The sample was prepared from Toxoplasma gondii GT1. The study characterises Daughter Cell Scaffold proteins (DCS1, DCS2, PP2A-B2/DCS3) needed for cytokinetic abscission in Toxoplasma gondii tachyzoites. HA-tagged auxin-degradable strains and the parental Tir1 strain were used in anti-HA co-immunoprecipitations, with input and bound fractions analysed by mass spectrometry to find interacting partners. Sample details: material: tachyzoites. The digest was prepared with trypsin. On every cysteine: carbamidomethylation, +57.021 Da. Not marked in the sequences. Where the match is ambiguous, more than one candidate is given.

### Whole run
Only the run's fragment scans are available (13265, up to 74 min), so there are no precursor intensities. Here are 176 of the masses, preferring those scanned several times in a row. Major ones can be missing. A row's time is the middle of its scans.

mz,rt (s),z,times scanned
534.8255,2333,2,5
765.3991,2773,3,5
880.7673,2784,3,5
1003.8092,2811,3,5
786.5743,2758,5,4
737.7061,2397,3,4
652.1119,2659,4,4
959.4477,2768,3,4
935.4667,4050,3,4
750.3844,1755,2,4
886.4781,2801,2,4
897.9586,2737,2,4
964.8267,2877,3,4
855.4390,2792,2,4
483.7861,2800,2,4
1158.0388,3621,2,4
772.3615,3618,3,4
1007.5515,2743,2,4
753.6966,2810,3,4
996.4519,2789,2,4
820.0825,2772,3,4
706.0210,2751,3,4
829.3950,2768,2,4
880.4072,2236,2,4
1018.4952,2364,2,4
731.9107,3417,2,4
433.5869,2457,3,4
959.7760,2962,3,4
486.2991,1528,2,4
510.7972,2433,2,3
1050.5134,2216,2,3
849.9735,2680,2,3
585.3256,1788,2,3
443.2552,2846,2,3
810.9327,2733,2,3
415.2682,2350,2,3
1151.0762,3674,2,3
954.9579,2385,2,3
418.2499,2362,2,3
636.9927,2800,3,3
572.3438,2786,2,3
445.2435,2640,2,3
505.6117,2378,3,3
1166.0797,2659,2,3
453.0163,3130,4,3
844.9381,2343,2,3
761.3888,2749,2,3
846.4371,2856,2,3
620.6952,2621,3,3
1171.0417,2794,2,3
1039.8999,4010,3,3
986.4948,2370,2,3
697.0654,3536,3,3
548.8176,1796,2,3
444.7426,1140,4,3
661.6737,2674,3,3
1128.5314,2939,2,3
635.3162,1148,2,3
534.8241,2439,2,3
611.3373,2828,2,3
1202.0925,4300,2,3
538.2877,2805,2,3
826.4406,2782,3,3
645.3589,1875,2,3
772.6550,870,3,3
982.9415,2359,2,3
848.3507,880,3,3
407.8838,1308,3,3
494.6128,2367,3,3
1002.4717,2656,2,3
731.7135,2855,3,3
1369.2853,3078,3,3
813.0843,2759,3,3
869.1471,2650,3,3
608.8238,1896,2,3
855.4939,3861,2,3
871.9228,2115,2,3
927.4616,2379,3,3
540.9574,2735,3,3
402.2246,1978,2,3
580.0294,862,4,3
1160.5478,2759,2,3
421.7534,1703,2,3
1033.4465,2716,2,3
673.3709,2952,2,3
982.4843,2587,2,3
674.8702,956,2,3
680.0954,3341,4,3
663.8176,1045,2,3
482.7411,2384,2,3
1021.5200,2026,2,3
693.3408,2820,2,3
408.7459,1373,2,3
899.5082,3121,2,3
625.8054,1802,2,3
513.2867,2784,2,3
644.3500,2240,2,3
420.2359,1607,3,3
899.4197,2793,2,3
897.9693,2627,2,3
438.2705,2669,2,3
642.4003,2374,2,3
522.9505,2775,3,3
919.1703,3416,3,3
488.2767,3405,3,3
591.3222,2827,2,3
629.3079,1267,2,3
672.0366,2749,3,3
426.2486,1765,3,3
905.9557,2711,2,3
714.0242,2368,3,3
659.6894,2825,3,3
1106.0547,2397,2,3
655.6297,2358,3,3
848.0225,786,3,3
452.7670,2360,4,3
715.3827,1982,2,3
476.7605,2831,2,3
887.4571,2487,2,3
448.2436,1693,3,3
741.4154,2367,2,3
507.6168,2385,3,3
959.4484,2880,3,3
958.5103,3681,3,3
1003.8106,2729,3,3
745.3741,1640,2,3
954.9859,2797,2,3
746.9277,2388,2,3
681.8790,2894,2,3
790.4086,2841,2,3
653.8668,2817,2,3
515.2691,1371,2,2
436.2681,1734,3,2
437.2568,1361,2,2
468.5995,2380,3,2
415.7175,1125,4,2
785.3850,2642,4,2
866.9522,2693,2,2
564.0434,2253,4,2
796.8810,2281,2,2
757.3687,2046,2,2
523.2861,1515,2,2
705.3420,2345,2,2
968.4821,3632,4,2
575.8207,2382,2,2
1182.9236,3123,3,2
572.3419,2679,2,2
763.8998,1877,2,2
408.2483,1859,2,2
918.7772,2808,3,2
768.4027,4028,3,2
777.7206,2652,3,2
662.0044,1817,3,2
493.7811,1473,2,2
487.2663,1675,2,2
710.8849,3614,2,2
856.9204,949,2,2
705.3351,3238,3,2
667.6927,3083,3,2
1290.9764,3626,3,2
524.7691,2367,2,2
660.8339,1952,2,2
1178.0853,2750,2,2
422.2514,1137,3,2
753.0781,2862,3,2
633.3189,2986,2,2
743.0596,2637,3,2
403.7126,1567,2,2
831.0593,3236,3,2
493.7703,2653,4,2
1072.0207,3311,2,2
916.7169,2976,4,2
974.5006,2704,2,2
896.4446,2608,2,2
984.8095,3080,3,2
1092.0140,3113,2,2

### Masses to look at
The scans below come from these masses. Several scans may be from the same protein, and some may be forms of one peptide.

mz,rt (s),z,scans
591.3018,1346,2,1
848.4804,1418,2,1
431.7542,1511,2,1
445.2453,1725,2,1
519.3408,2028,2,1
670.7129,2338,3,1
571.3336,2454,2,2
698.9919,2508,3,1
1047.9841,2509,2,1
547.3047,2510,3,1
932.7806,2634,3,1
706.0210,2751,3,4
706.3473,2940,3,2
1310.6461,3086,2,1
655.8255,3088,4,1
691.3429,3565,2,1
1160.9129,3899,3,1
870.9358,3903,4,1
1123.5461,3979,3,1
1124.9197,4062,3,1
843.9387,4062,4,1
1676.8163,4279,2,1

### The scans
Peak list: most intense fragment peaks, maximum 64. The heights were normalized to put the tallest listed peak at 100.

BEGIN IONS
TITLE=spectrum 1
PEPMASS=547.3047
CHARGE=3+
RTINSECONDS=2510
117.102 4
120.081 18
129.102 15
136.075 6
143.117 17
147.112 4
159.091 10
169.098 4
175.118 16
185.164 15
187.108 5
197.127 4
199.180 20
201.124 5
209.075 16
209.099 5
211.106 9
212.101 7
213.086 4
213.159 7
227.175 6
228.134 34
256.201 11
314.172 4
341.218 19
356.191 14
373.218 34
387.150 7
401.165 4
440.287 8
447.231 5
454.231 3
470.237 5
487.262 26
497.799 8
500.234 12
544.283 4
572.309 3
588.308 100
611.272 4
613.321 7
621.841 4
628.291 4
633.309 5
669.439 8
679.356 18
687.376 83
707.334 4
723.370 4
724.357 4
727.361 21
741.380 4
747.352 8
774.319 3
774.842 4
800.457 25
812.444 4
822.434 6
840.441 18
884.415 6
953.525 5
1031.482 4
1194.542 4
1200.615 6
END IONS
Possible peptides:
#1 VQIVGDDLLVTNPTR, probability 0.99
Protein: Enolase 2 (ENO2, Q9BPL7)
Peak assignments:
ion	m/z
y5	588.308
y6	687.376
y3	373.218
b2	228.134
y4	487.262
y7	800.457
b7	727.361
b3	341.218
b8	840.441
y1	175.118
int IV-28	185.164
y3-17	356.191
b2-17	211.106
b4	440.287
int VGDD	387.150
int NP	212.101
int IV	213.159
b8-18	822.434
y11	1200.615
y4-17	470.237
int VT	201.124
b9	953.525
int GDDL	401.165
a8	812.444
y10^2	572.309
Apparently also in the isolation window: LIVDVVSHEYFHNWTGNR, charge 4, m/z 547.27; its peaks: b2 227.175, y4 447.231, y5 633.309, y6 747.352, y7 884.415, y8 1031.482, y9 1194.542

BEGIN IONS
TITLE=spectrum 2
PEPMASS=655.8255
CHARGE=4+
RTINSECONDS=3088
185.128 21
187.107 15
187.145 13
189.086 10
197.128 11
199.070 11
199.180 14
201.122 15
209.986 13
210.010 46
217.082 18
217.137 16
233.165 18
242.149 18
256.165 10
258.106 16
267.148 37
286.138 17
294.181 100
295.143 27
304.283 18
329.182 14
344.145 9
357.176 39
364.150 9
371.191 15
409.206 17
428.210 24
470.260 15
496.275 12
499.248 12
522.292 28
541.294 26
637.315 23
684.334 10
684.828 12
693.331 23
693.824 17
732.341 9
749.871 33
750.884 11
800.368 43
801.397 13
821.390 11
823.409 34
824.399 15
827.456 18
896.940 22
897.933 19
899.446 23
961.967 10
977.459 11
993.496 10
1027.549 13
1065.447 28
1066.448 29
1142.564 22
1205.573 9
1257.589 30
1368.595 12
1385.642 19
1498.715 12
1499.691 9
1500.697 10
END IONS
Possible peptides:
#1 IAADVAASEFFLQDDKVYDLDFK, probability 0.99
Protein: Enolase 2 (ENO2, Q9BPL7)
Peak assignments:
ion	m/z
y2	294.181
y6	800.368
int LQD	357.176
int FF-28	267.148
y13^2	823.409
y12^2	749.871
y10	1257.589
y4	522.292
int FF	295.143
b6	541.294
y5	637.315
y7	899.446
y11^2	693.331
y14^2	896.940
y9	1142.564
b2	185.128
y11	1385.642
int SE	217.082
int LQ	242.149
int ADV	286.138
y3	409.206
int AAD	258.106
b4	371.191
b5	470.260
int VAAS	329.182
y8	1027.549
y12	1498.715
y11-17^2	684.828
int SE-18	199.070
int SE-28	189.086
b3	256.165
y11-18^2	684.334
int SEF	364.150
int DLD	344.145

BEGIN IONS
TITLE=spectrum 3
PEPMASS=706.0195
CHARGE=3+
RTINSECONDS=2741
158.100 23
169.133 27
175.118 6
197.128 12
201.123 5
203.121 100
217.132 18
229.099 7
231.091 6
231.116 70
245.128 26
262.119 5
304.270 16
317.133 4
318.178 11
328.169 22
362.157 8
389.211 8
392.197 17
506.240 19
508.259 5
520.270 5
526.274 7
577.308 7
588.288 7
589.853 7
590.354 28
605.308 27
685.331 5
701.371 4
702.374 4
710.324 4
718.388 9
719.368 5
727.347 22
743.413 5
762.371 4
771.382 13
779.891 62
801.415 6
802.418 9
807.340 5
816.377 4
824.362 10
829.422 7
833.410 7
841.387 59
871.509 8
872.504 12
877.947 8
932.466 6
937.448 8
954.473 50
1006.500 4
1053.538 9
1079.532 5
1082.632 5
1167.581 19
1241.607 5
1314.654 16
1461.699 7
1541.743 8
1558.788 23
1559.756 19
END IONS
Possible peptides:
#1 MVMPVPFFNVINGGSHAGNK, probability 0.99
Protein: Enolase 2 (ENO2, Q9BPL7)
Peak assignments:
ion	m/z
a2	203.121
b2	231.116
y15^2	779.891
y9	841.387
y10	954.473
int PV-28	169.133
int PFFNV	605.308
int PF	245.128
y15	1558.788
y8	727.347
int VMP	328.169
y12	1167.581
int PFFN	506.240
int PF-28	217.132
int PFF	392.197
y13	1314.654
y15-17^2	771.382
int PV	197.128
y3	318.178
y9-17	824.362
int PFFNVI	718.388
y11	1053.538
y17^2	877.947
y10-17	937.448
y4	389.211
b3	362.157
y15-17	1541.743
y14	1461.699
y5	526.274
y16^2	829.422
int MP	229.099
int FN	262.119
y8-17	710.324

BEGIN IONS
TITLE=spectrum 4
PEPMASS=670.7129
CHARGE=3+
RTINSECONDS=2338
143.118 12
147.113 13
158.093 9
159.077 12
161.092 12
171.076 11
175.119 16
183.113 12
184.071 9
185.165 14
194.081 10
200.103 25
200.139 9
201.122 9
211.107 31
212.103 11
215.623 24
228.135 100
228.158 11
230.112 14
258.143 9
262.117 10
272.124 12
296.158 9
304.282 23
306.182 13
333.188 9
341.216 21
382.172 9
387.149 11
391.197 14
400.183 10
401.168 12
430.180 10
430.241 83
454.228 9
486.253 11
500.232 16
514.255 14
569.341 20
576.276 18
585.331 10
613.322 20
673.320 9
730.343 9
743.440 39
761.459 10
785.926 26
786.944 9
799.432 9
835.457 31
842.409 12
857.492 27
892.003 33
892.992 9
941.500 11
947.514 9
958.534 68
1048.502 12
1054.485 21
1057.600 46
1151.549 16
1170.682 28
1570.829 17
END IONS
Compared with scan 1, this peptide measures about 370.22 Da heavier. Recurring here: that scan's b2 and b3. Shifted by that mass: scan 1's y3 to 743.440 (y6 here), y4 to 857.492 (y7 here), y5 to 958.534 (y8 here), y6 to 1057.600 (y9 here), y7 to 1170.682 (y10 here).
Possible peptides:
#1 VQIVGDDLLVTNPTRIEK, probability 0.99
Protein: Enolase 2 (ENO2, Q9BPL7)
Peak assignments:
ion	m/z
b2	228.135
y8	958.534
y9	1057.600
y6	743.440
y16^2	892.003
b2-17	211.107
y15^2	835.457
y10	1170.682
y7	857.492
y14^2	785.926
b3	341.216
y14	1570.829
y1	147.113
int VT-18	183.113
int VGD	272.124
int GDDL	401.168
y8-17	941.500
int NP	212.103
int VGDD	387.149
y17-17^2	947.514
int VT	201.122
y2-18	258.143
a2	200.139

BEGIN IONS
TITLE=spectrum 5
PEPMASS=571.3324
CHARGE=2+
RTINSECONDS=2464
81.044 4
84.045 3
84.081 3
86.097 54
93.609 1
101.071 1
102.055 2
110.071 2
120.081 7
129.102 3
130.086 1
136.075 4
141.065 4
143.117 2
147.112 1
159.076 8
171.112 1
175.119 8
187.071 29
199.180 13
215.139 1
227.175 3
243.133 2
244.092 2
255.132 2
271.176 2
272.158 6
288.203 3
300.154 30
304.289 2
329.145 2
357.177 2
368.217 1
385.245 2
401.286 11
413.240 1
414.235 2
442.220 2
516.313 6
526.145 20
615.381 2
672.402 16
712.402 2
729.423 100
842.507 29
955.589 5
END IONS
Possible peptides:
#1 GELIGGVDIIR, probability 0.99
Protein: Glutaredoxin domain-containing protein (TGGT1_238070, A0A125YM82)
Peak assignments:
ion	m/z
y7	729.423
immonium L/I	86.097
b3	300.154
y8	842.507
b2	187.071
y6	672.402
int LI-28	199.180
y3	401.286
y1	175.119
a2	159.076
a3	272.158
y4	516.313
y9	955.589
immonium E-18	84.045
int LI	227.175
y2	288.203
y5	615.381
immonium E	102.055
a4	385.245
y7-17	712.402
int IG-28	143.117
int EL	243.133
int GGVD	329.145
y2-17	271.176
int IG	171.112
int EL-28	215.139
b4	413.240

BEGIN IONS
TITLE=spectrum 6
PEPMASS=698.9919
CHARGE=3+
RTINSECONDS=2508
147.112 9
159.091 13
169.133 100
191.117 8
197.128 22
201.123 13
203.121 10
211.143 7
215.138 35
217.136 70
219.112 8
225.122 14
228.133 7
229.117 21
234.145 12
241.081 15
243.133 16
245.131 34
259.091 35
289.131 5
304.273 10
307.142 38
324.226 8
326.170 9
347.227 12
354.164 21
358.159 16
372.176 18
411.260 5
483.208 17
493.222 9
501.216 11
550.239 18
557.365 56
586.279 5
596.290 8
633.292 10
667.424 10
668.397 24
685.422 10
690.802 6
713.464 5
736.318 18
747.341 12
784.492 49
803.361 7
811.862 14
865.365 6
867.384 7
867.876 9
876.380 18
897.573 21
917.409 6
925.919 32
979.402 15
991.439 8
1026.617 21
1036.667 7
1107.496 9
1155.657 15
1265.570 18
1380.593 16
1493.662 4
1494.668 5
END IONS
Possible peptides:
#1 LMVEELDGTKNEWGWCK, probability 0.99
Protein: Enolase 2 (ENO2, Q9BPL7)
Peak assignments:
ion	m/z
a2	217.136
y2	307.142
b2	245.131
y15^2	925.919
int EEL-18	354.164
y4	550.239
int EEL	372.176
y10	1265.570
y14^2	876.380
y5	736.318
y11	1380.593
int VEE	358.159
y7	979.402
y13^2	811.862
immonium W	159.091
y12^2	747.341
y10^2	633.292
y3	493.222
y14-17^2	867.876
y1	147.112
y8	1107.496
y16^2	991.439
y14-18^2	867.384
y13-17^2	803.361
y15-17^2	917.409
y6	865.365
y11^2	690.802
y12 isotope	1494.668
y2-18	289.131
y12	1493.662

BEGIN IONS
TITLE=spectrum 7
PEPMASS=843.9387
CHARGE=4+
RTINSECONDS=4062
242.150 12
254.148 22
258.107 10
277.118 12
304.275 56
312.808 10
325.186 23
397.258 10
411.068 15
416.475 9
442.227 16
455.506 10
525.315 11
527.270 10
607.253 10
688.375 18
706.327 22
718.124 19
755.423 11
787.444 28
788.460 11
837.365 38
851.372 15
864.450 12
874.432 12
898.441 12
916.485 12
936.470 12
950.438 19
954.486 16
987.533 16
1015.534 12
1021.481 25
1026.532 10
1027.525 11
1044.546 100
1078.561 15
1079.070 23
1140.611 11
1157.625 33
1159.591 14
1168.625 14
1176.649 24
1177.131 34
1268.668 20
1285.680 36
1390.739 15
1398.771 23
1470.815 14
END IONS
Possible peptides:
#1 VAMQEFMIAPVGASTIQEAIQIGAEVYQHLK, probability 0.99
Protein: Enolase 2 (ENO2, Q9BPL7)
Peak assignments:
ion	m/z
y9	1044.546
b7	837.365
y11	1285.680
y10	1157.625
y6	787.444
b9	1021.481
y22^2	1176.649
y20^2 isotope	1079.070
y12	1398.771
int APVG	325.186
int PVG	254.148
b6	706.327
y24^2	1268.668
b8	950.438
y5	688.375
int IQEA	442.227
y8	987.533
y20^2	1078.561
y7	916.485
int EF	277.118
int IQ	242.150
y9-17	1027.525
y10-17	1140.611
y4	525.315
y9-18	1026.532
int QE	258.107
y3	397.258

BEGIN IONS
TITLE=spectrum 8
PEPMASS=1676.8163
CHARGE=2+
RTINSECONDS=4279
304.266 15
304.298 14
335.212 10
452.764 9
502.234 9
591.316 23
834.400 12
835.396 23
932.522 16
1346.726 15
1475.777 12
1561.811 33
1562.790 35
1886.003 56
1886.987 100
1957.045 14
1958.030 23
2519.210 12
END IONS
Possible peptides:
#1 YGLDATNVGDEGGFAPNISGATEALDLLMEAIK, probability 0.60
Protein: Enolase 2 (ENO2, Q9BPL7), if the peptide is right
Peak assignments:
ion	m/z
y18	1886.003
y15	1561.811
y5	591.316
y8	932.522
y12	1346.726
y19	1957.045
y25	2519.210
b8	834.400
b5-18	502.234

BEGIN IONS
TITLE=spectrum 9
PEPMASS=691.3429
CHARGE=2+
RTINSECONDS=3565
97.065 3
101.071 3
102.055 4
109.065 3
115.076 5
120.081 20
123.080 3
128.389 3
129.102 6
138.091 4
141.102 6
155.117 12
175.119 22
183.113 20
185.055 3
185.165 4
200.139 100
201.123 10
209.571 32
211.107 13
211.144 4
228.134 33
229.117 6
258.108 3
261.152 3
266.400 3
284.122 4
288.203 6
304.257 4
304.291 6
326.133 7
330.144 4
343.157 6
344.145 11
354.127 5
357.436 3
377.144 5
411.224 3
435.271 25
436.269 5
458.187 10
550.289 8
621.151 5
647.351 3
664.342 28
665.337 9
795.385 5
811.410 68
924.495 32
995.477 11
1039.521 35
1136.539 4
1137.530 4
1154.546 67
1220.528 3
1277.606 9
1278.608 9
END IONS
Possible peptides:
#1 NLDDLFNDFLR, probability 0.99
Protein: WW domain binding protein 11 (TGGT1_270710, A0A125YK35)
Peak assignments:
ion	m/z
a2	200.139
y6	811.410
y9	1154.546
y8	1039.521
b2	228.134
y7	924.495
y5	664.342
y3	435.271
y1	175.119
immonium F	120.081
b2-17	211.107
int LDD	344.145
b4	458.187
int LD-28	201.123
b3-17	326.133
b3	343.157
int LD	229.117
y2	288.203
int FND	377.144
y9-17	1137.530
y9-18	1136.539

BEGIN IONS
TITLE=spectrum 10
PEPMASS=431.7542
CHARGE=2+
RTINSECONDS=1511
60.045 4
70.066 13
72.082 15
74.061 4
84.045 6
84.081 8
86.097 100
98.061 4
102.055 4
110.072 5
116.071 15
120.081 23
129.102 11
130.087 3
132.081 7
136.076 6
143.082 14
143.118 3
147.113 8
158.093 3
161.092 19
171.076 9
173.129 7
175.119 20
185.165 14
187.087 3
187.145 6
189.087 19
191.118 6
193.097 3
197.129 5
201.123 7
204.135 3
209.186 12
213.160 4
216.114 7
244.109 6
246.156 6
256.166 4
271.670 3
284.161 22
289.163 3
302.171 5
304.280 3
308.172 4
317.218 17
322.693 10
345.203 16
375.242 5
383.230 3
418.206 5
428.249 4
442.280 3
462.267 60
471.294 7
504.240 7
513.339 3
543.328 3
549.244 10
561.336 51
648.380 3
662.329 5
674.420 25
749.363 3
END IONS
Possible peptides:
#1 STLVSSLR, probability 0.99
Protein: Glutaredoxin domain-containing protein (TGGT1_238070, A0A125YM82)
Peak assignments:
ion	m/z
immonium L/I	86.097
y4	462.267
y5	561.336
y6	674.420
b3-18	284.161
y1	175.119
a2	161.092
b2	189.087
immonium V	72.082
int LV-28	185.165
b2-18	171.076
int SL-28	173.129
int SL	201.123
b3	302.171
immonium T	74.061
int LV	213.160
a1	60.045
y5-18	543.328
y1-17	158.093
b4-18	383.230

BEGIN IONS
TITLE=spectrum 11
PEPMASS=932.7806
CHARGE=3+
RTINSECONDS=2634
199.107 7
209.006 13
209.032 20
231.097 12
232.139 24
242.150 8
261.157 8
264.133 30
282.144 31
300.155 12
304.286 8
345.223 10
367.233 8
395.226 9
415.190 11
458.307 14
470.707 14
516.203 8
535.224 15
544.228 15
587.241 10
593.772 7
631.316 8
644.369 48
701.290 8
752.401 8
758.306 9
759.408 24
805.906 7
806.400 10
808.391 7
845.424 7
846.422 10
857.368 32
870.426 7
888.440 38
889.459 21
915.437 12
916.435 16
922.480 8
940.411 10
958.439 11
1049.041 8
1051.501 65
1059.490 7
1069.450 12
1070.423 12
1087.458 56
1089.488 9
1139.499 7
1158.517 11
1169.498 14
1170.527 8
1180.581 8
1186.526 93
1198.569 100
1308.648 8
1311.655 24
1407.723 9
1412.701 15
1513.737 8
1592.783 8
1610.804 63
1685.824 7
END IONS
Possible peptides:
#1 CFAHANGVTEVPTTIFYEDGELLGR, probability 0.99
Protein: Glutaredoxin domain-containing protein (TGGT1_238070, A0A125YM82)
Peak assignments:
ion	m/z
y10	1198.569
b11	1186.526
y9	1051.501
y14	1610.804
b10	1087.458
y6	644.369
y8	888.440
b8	857.368
int PTT-18	282.144
y11	1311.655
y2	232.139
y7	759.408
y12	1412.701
b10-18^2	535.224
b10^2	544.228
b11-17	1169.498
y4	458.307
b9-18^2	470.707
b10-17	1070.423
int PTT	300.155
b10-18	1069.450
int TE	231.097
y3	345.223
b9-18	940.411
y15-18^2	846.422
b5	587.241
b7	758.306
b6	701.290
b4	516.203
y13	1513.737
y14-18	1592.783
int IF	261.157
y14^2	805.906
b11^2	593.772
int PT	199.107
y8-18	870.426

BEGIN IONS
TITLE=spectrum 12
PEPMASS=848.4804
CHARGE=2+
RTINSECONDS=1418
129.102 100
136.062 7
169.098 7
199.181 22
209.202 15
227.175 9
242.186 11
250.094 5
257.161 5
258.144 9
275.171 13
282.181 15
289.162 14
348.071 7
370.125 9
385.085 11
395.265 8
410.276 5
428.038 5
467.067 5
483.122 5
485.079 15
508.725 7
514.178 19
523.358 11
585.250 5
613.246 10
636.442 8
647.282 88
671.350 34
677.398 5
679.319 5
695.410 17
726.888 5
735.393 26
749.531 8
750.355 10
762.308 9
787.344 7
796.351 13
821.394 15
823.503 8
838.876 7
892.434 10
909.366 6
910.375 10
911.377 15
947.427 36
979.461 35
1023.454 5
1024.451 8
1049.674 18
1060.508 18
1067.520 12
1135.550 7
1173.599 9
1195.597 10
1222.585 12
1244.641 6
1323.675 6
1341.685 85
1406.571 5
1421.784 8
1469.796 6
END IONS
Possible peptides:
#1 IIKPALIGKDPCDQK, probability 0.99
Protein: Enolase 2 (ENO2, Q9BPL7)
Peak assignments:
ion	m/z
y1-18	129.102
y5	647.282
y12	1341.685
y8	947.427
y12^2	671.350
y13^2	735.393
a2	199.181
b10	1049.674
y9	1060.508
int PAL	282.181
y2	275.171
b5	523.358
int IK	242.186
b2	227.175
y6	762.308
y2-17	258.144
y10	1173.599
b13	1421.784
b7	749.531
b6	636.442
b8-17^2	395.265
int PA	169.098
y12-18	1323.675
y11	1244.641
y13	1469.796
y13-17^2	726.888
int IKPA	410.276
y2-18	257.161

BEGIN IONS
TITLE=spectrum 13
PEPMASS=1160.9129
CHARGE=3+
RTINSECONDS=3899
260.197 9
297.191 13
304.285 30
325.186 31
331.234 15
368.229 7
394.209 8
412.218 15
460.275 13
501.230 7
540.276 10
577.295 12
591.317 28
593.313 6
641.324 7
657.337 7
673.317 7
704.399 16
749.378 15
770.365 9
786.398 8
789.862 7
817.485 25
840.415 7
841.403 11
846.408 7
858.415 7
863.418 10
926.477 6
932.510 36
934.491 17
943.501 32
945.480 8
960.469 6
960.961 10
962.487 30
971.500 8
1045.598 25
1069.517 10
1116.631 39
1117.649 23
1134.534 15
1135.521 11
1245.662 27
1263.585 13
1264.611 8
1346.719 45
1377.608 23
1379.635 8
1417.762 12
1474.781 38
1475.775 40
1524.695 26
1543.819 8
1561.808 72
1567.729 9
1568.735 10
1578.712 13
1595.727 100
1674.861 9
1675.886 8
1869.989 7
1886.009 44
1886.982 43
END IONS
Possible peptides:
#1 KYGLDATNVGDEGGFAPNISGATEALDLLMEAIK, probability 0.99
Protein: Enolase 2 (ENO2, Q9BPL7)
Peak assignments:
ion	m/z
b16	1595.727
y15	1561.808
y12	1346.719
y18	1886.009
y14 isotope	1475.775
y10	1116.631
y14	1474.781
y8	932.510
y18^2	943.501
int PNI	325.186
b9	962.487
y5	591.317
y11	1245.662
b15	1524.695
y9	1045.598
y7	817.485
b14	1377.608
y18-18^2	934.491
y6	704.399
int PNIS	412.218
y3	331.234
b7	749.378
b11	1134.534
b16-17	1578.712
y4	460.275
b12	1263.585
y13	1417.762
b5	577.295
b8	863.418
int PNISGA	540.276
a16 isotope	1568.735
y2	260.197
a16	1567.729
y15-18	1543.819
b16-17^2	789.862
b8-17	846.408
b19^2	960.469

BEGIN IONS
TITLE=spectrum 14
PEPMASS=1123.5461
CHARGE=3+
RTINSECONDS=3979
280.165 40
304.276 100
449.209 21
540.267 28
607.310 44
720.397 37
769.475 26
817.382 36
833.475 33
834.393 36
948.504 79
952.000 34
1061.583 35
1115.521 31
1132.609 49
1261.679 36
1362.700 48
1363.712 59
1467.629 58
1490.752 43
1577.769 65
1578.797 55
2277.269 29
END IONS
Possible peptides:
#1 YGLDATNVGDEGGFAPNISGATEALDLLM[+15.9949]EAIK, probability 0.90
Protein: Enolase 2 (ENO2, Q9BPL7)
Peak assignments:
ion	m/z
y8	948.504
y15	1577.769
y12 isotope	1363.712
b15	1467.629
y10	1132.609
y12	1362.700
y5	607.310
y14	1490.752
y6	720.397
b8	834.393
b8-17	817.382
y11	1261.679
y9	1061.583
y7	833.475
y7-64	769.475
b4	449.209

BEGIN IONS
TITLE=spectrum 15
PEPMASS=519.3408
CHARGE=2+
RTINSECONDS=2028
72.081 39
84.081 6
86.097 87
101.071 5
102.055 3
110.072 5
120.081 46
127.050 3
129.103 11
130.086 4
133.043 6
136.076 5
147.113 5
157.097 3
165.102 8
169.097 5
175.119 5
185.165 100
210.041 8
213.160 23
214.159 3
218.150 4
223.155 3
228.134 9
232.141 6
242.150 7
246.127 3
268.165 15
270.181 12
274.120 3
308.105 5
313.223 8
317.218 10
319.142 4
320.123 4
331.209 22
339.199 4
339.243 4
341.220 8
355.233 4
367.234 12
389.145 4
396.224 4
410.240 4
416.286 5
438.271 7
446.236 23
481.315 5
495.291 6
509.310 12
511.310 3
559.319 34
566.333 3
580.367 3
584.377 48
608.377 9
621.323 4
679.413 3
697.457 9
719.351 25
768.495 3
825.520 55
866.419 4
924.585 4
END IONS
Possible peptides:
#1 LVGALPAVVAK, probability 0.99
Protein: Glutaredoxin domain-containing protein (TGGT1_238070, A0A125YM82)
Peak assignments:
ion	m/z
a2	185.165
immonium L/I	86.097
y9	825.520
y6	584.377
immonium V	72.081
b2	213.160
int PAV	268.165
b3	270.181
int PAVV	367.234
y1-18	129.103
y3	317.218
y7	697.457
int VGA	228.134
b4	341.220
a4	313.223
int PAVVA	438.271
int GAL	242.150
immonium K-17	84.081
y1	147.113
int PA	169.097
y4	416.286
y10	924.585
y2	218.150
y1-17	130.086
int VG	157.097
y8	768.495
Apparently also in the isolation window: GDFCIDVGR, charge 2, m/z 519.74; its peaks: y1 175.119, y2 232.141, b3 320.123, y3 331.209, y4 446.236, y5 559.319, y6 719.351, y7 866.419

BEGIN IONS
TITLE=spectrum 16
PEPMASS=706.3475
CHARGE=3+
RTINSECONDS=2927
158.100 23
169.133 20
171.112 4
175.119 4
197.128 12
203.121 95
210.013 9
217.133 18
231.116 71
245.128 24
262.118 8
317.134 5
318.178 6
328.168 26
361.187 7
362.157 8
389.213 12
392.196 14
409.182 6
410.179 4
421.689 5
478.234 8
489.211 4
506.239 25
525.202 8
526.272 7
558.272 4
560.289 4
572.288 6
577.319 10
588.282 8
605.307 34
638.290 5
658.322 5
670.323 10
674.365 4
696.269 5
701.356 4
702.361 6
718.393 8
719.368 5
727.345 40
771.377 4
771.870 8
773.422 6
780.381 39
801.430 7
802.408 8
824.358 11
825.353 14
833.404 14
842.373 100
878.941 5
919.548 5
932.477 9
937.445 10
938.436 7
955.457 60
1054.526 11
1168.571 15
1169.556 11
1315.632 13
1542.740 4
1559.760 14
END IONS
Compared with scan 3, this peptide measures about 0.98 Da heavier. Recurring here: that scan's b2, b3, y3, y4, y5 and y8. Shifted by that mass: that scan's y9 to 842.373, y10 to 955.457, y11 to 1054.526, y12 to 1168.571, y13 to 1315.632.
Possible peptides:
#1 MVMPVPFFNVIN[+0.9840]GGSHAGNK, probability 0.99
Protein: Enolase 2 (ENO2, Q9BPL7)
Peak assignments:
ion	m/z
y9	842.373
a2	203.121
b2	231.116
y10	955.457
y8	727.345
y15^2	780.381
int PFFNV	605.307
int VMP	328.168
int PFFN	506.239
int PF	245.128
int PV-28	169.133
int PF-28	217.133
y12	1168.571
int PFF	392.196
y15	1559.760
y9-17	825.353
y13	1315.632
y4	389.213
int PV	197.128
y9-18	824.358
y11	1054.526
y10-18	937.445
y7	670.323
int PFFNVI	718.393
y10^2	478.234
b3	362.157
int FN	262.118
y15-17^2	771.870
y5	526.272
int FNV	361.187
y10-17	938.436
int PVPFFN	702.361
y3	318.178
y9^2	421.689
y13^2	658.322
y15-18^2	771.377
y15-17	1542.740
b5	558.272

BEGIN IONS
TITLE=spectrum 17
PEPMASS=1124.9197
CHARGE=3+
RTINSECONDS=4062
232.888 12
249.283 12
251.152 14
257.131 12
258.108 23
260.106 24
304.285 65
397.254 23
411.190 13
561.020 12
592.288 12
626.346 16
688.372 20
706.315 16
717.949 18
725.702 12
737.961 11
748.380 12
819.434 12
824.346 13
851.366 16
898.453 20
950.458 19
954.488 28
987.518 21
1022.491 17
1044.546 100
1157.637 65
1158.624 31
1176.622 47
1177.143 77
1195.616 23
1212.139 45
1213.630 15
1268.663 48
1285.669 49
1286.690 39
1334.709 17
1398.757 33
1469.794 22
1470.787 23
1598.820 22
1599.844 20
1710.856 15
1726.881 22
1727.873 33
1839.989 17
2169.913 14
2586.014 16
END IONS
Same neutral mass as scan 7, at another charge and at about the same time. Shared peaks include scan 7's b8, y3, y5, y8, y9, y10, y11 and y12.
Possible peptides:
#1 VAMQEFMIAPVGASTIQEAIQIGAEVYQHLK, probability 0.90
Protein: Enolase 2 (ENO2, Q9BPL7)
Peak assignments:
ion	m/z
y9	1044.546
y10	1157.637
y11	1285.669
y11-17	1268.663
y22^2	1176.622
y23^2	1212.139
y12	1398.757
y15 isotope	1727.873
int MQ	260.106
int QE	258.108
y13 isotope	1470.787
y3	397.254
y13	1469.794
y14	1598.820
y15	1726.881
y8	987.518
y5	688.372
b8	950.458
y16	1839.989
b6	706.315

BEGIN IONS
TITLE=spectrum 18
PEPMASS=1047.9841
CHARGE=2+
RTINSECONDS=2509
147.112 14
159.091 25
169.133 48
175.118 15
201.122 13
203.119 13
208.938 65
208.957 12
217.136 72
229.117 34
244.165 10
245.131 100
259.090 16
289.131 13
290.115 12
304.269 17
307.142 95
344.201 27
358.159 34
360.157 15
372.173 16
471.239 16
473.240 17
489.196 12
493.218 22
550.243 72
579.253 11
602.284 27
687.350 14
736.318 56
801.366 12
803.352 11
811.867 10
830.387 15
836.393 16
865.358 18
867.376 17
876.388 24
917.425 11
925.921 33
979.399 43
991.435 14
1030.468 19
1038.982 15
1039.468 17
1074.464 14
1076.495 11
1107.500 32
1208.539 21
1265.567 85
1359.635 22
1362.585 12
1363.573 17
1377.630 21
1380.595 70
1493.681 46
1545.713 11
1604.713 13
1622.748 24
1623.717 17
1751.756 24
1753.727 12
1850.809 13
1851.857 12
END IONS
The same neutral mass as scan 6, at another charge and at about the same time. Shared peaks include that scan's y8, y10, y11, y12, y13^2, y14^2, y15^2 and y16^2.
Possible peptides:
#1 LMVEELDGTKNEWGWCK, probability 0.99
Protein: Enolase 2 (ENO2, Q9BPL7)
Peak assignments:
ion	m/z
b2	245.131
y2	307.142
y10	1265.567
y4	550.243
a2	217.136
y11	1380.595
y5	736.318
y12	1493.681
y7	979.399
int VEE	358.159
int VE	229.117
y15^2	925.921
y8	1107.500
b5	602.284
b3	344.201
immonium W	159.091
y14	1751.756
y14^2	876.388
y13	1622.748
y3	493.218
b12	1359.635
y9	1208.539
y6	865.358
b4	473.240
prec-17^2	1039.468
y14-18^2	867.376
y11-17	1363.573
int EEL	372.173
int EE	259.090
b7	830.387
prec-18^2	1038.982
int MVE	360.157
y1	147.112
y16^2	991.435
y13-18	1604.713
y15	1850.809
int VE-28	201.122
y2-18	289.131
int MVEE	489.196
y11-18	1362.585
y2-17	290.115
b13	1545.713
y13-17^2	803.352
y13^2	811.867

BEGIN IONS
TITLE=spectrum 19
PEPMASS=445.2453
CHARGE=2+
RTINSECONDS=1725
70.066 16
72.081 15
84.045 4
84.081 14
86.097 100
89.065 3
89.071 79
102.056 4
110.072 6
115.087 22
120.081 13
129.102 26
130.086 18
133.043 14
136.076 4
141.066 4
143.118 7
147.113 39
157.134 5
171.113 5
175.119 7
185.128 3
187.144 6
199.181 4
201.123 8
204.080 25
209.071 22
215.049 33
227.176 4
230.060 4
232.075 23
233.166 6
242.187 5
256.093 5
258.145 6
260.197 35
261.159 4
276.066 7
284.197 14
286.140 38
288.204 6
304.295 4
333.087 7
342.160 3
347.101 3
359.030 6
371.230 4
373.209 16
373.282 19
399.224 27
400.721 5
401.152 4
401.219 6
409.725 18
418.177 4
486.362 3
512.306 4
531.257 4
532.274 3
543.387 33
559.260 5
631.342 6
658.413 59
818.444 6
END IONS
Possible peptides:
#1 ACN[+0.9840]GLLLK, probability 0.99
Protein: Enolase 2 (ENO2, Q9BPL7)
Peak assignments:
ion	m/z
immonium L/I	86.097
y6	658.413
y1	147.113
int N[+0.9840]GL	286.140
y2	260.197
y5	543.387
int N[+0.9840]GLL	399.224
y1-18	129.102
a2	204.080
b2	232.075
y3	373.282
y1-17	130.086
y7^2	409.725
int GLL	284.197
immonium K-17	84.081
immonium C(cam)	133.043
int CN[+0.9840]G	333.087
int CN[+0.9840]	276.066
int GL-28	143.118
y7	818.444
y2-18	242.187
int GL	171.113
int LL	227.176
int LL-28	199.181
b3	347.101
y4	486.362

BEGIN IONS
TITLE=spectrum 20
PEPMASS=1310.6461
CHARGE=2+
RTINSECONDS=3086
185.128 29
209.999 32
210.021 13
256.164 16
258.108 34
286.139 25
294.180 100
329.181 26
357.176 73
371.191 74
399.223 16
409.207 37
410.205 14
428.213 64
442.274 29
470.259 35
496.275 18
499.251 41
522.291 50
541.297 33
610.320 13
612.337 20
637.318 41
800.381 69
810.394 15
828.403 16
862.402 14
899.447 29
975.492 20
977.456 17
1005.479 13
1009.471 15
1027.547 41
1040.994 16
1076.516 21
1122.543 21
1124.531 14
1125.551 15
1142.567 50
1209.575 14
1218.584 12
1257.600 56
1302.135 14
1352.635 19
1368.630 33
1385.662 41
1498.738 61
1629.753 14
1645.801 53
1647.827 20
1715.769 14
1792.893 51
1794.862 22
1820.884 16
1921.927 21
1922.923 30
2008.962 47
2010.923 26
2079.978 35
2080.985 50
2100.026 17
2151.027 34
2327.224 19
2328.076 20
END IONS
The same neutral mass as scan 2, in a different charge state and at about the same time. Recurring here: scan 2's y5, y6, y7, y8, y9, y10, y11 and y12.
Possible peptides:
#1 IAADVAASEFFLQDDKVYDLDFK, probability 0.99
Protein: Enolase 2 (ENO2, Q9BPL7)
Peak assignments:
ion	m/z
y2	294.180
b4	371.191
int LQD	357.176
y6	800.381
y12	1498.738
y10	1257.600
y13	1645.801
y14	1792.893
y4	522.291
b19-18	2080.985
y9	1142.567
y16	2008.962
y11	1385.662
y8	1027.547
y5	637.318
y3	409.207
b5	470.259
y17	2079.978
int AAD	258.108
y18	2151.027
y11-17	1368.630
b6	541.297
y15 isotope	1922.923
y7	899.447
b2	185.128
int VAAS	329.181
int ADV	286.139
y15	1921.927
b11	1122.543
b7	612.337
b3	256.164
b17	1820.884
b9	828.403
b19-18^2	1040.994
b9-18	810.394
y19^2	1125.551
prec-17^2	1302.135
y21-18^2	1209.575
y21^2	1218.584

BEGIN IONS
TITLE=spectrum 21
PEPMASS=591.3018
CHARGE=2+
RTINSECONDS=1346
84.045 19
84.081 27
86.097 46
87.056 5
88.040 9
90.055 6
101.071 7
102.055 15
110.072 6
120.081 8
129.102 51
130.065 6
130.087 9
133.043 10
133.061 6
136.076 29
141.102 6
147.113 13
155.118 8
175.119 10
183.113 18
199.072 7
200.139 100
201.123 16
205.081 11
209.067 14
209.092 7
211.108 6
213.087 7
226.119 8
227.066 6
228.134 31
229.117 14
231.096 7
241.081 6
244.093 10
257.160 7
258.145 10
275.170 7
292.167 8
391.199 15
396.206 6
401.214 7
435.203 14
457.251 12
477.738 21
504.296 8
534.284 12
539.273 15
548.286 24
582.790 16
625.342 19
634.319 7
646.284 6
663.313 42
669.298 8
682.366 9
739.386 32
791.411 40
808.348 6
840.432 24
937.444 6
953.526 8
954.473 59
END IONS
Possible peptides:
#1 NLYKDLCQK, probability 0.99
Protein: Enolase 2 (ENO2, Q9BPL7)
Peak assignments:
ion	m/z
a2	200.139
y7	954.473
y1-18	129.102
immonium L/I	86.097
y5	663.313
y6	791.411
b2	228.134
immonium Y	136.076
immonium K-17	84.081
y4	548.286
y7^2	477.738
immonium Q-17	84.045
prec-17^2	582.790
b3	391.199
y3	435.203
y1	147.113
y8^2	534.284
immonium C(cam)	133.043
y2-17	258.145
immonium D	88.040
y1-17	130.087
int YK	292.167
immonium Q	101.071
y2	275.170
b5	634.319
y2-18	257.160
y7-17	937.444
y5-17	646.284
b2-17	211.108
y6^2	396.206
a1	87.056
Apparently also in the isolation window: EVLTGGPAPNAR, charge 2, m/z 591.32; its peaks: y1 175.119, b2 229.117, y4 457.251, y6 625.342, y7 682.366, y8 739.386, y9 840.432

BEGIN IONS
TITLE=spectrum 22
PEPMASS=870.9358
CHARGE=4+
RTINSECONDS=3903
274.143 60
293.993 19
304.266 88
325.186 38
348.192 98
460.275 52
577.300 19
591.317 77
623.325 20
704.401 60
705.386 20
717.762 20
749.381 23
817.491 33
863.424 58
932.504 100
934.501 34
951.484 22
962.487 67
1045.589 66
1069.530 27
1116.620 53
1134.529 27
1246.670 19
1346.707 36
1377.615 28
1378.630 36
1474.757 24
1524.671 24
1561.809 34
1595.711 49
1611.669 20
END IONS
The same neutral mass as scan 13, at another charge and at about the same time. The peaks in common include that scan's y6, y7, y8, y9, y10, y12, y14 and y15.
Possible peptides:
#1 KYGLDATNVGDEGGFAPNISGATEALDLLMEAIK, probability 0.99
Protein: Enolase 2 (ENO2, Q9BPL7)
Peak assignments:
ion	m/z
y8	932.504
y5	591.317
b9	962.487
y9	1045.589
y6	704.401
b8	863.424
y10	1116.620
y4	460.275
b16	1595.711
int PNI	325.186
b14 isotope	1378.630
y12	1346.707
y15	1561.809
y18-18^2	934.501
y7	817.491
b14	1377.615
b11	1134.529
b15	1524.671
y14	1474.757
b7	749.381
y11^2	623.325
b5	577.300

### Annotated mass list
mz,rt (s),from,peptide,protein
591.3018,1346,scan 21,NLYKDLCQK,ENO2
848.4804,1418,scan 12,IIKPALIGKDPCDQK,ENO2
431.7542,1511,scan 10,STLVSSLR,Glutaredoxin domain-containing protein (A0A125YM82)
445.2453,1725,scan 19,ACN[+0.9840]GLLLK,ENO2
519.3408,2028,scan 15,LVGALPAVVAK,Glutaredoxin domain-containing protein (A0A125YM82)
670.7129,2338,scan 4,VQIVGDDLLVTNPTRIEK,ENO2
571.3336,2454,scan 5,GELIGGVDIIR,Glutaredoxin domain-containing protein (A0A125YM82)
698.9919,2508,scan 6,LMVEELDGTKNEWGWCK,ENO2
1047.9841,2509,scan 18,LMVEELDGTKNEWGWCK,ENO2
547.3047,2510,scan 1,VQIVGDDLLVTNPTR,ENO2
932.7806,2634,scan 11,CFAHANGVTEVPTTIFYEDGELLGR,Glutaredoxin domain-containing protein (A0A125YM82)
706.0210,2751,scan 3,MVMPVPFFNVINGGSHAGNK,ENO2
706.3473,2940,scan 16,MVMPVPFFNVIN[+0.9840]GGSHAGNK,ENO2
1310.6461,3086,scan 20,IAADVAASEFFLQDDKVYDLDFK,ENO2
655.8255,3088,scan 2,IAADVAASEFFLQDDKVYDLDFK,ENO2
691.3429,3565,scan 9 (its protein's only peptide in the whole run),NLDDLFNDFLR,WW domain binding protein 11 (A0A125YK35) (rests on one peptide)
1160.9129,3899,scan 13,KYGLDATNVGDEGGFAPNISGATEALDLLMEAIK,ENO2
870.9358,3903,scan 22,KYGLDATNVGDEGGFAPNISGATEALDLLMEAIK,ENO2
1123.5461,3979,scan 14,YGLDATNVGDEGGFAPNISGATEALDLLM[+15.9949]EAIK,ENO2
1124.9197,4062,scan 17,VAMQEFMIAPVGASTIQEAIQIGAEVYQHLK,ENO2
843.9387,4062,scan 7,VAMQEFMIAPVGASTIQEAIQIGAEVYQHLK,ENO2
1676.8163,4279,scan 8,YGLDATNVGDEGGFAPNISGATEALDLLMEAIK (uncertain),"ENO2, if the peptide is right"

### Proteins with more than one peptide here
- Scans 1, 2, 3, 4, 6, 7, 12, 13, 14, 16, 17, 18, 19, 20, 21 and 22: 11 peptides of Enolase 2 (ENO2, Q9BPL7). These scans cover residues 73-87, 92-108, 150-200, 206-239, 249-271, 288-296, 325-342 and 348-355 of its 444 residues. Scan 8 may belong here too.
- Scans 5, 10, 11 and 15: 4 peptides of Glutaredoxin domain-containing protein (TGGT1_238070, A0A125YM82). These scans cover residues 65-100, 111-118 and 210-220 of its 238 residues.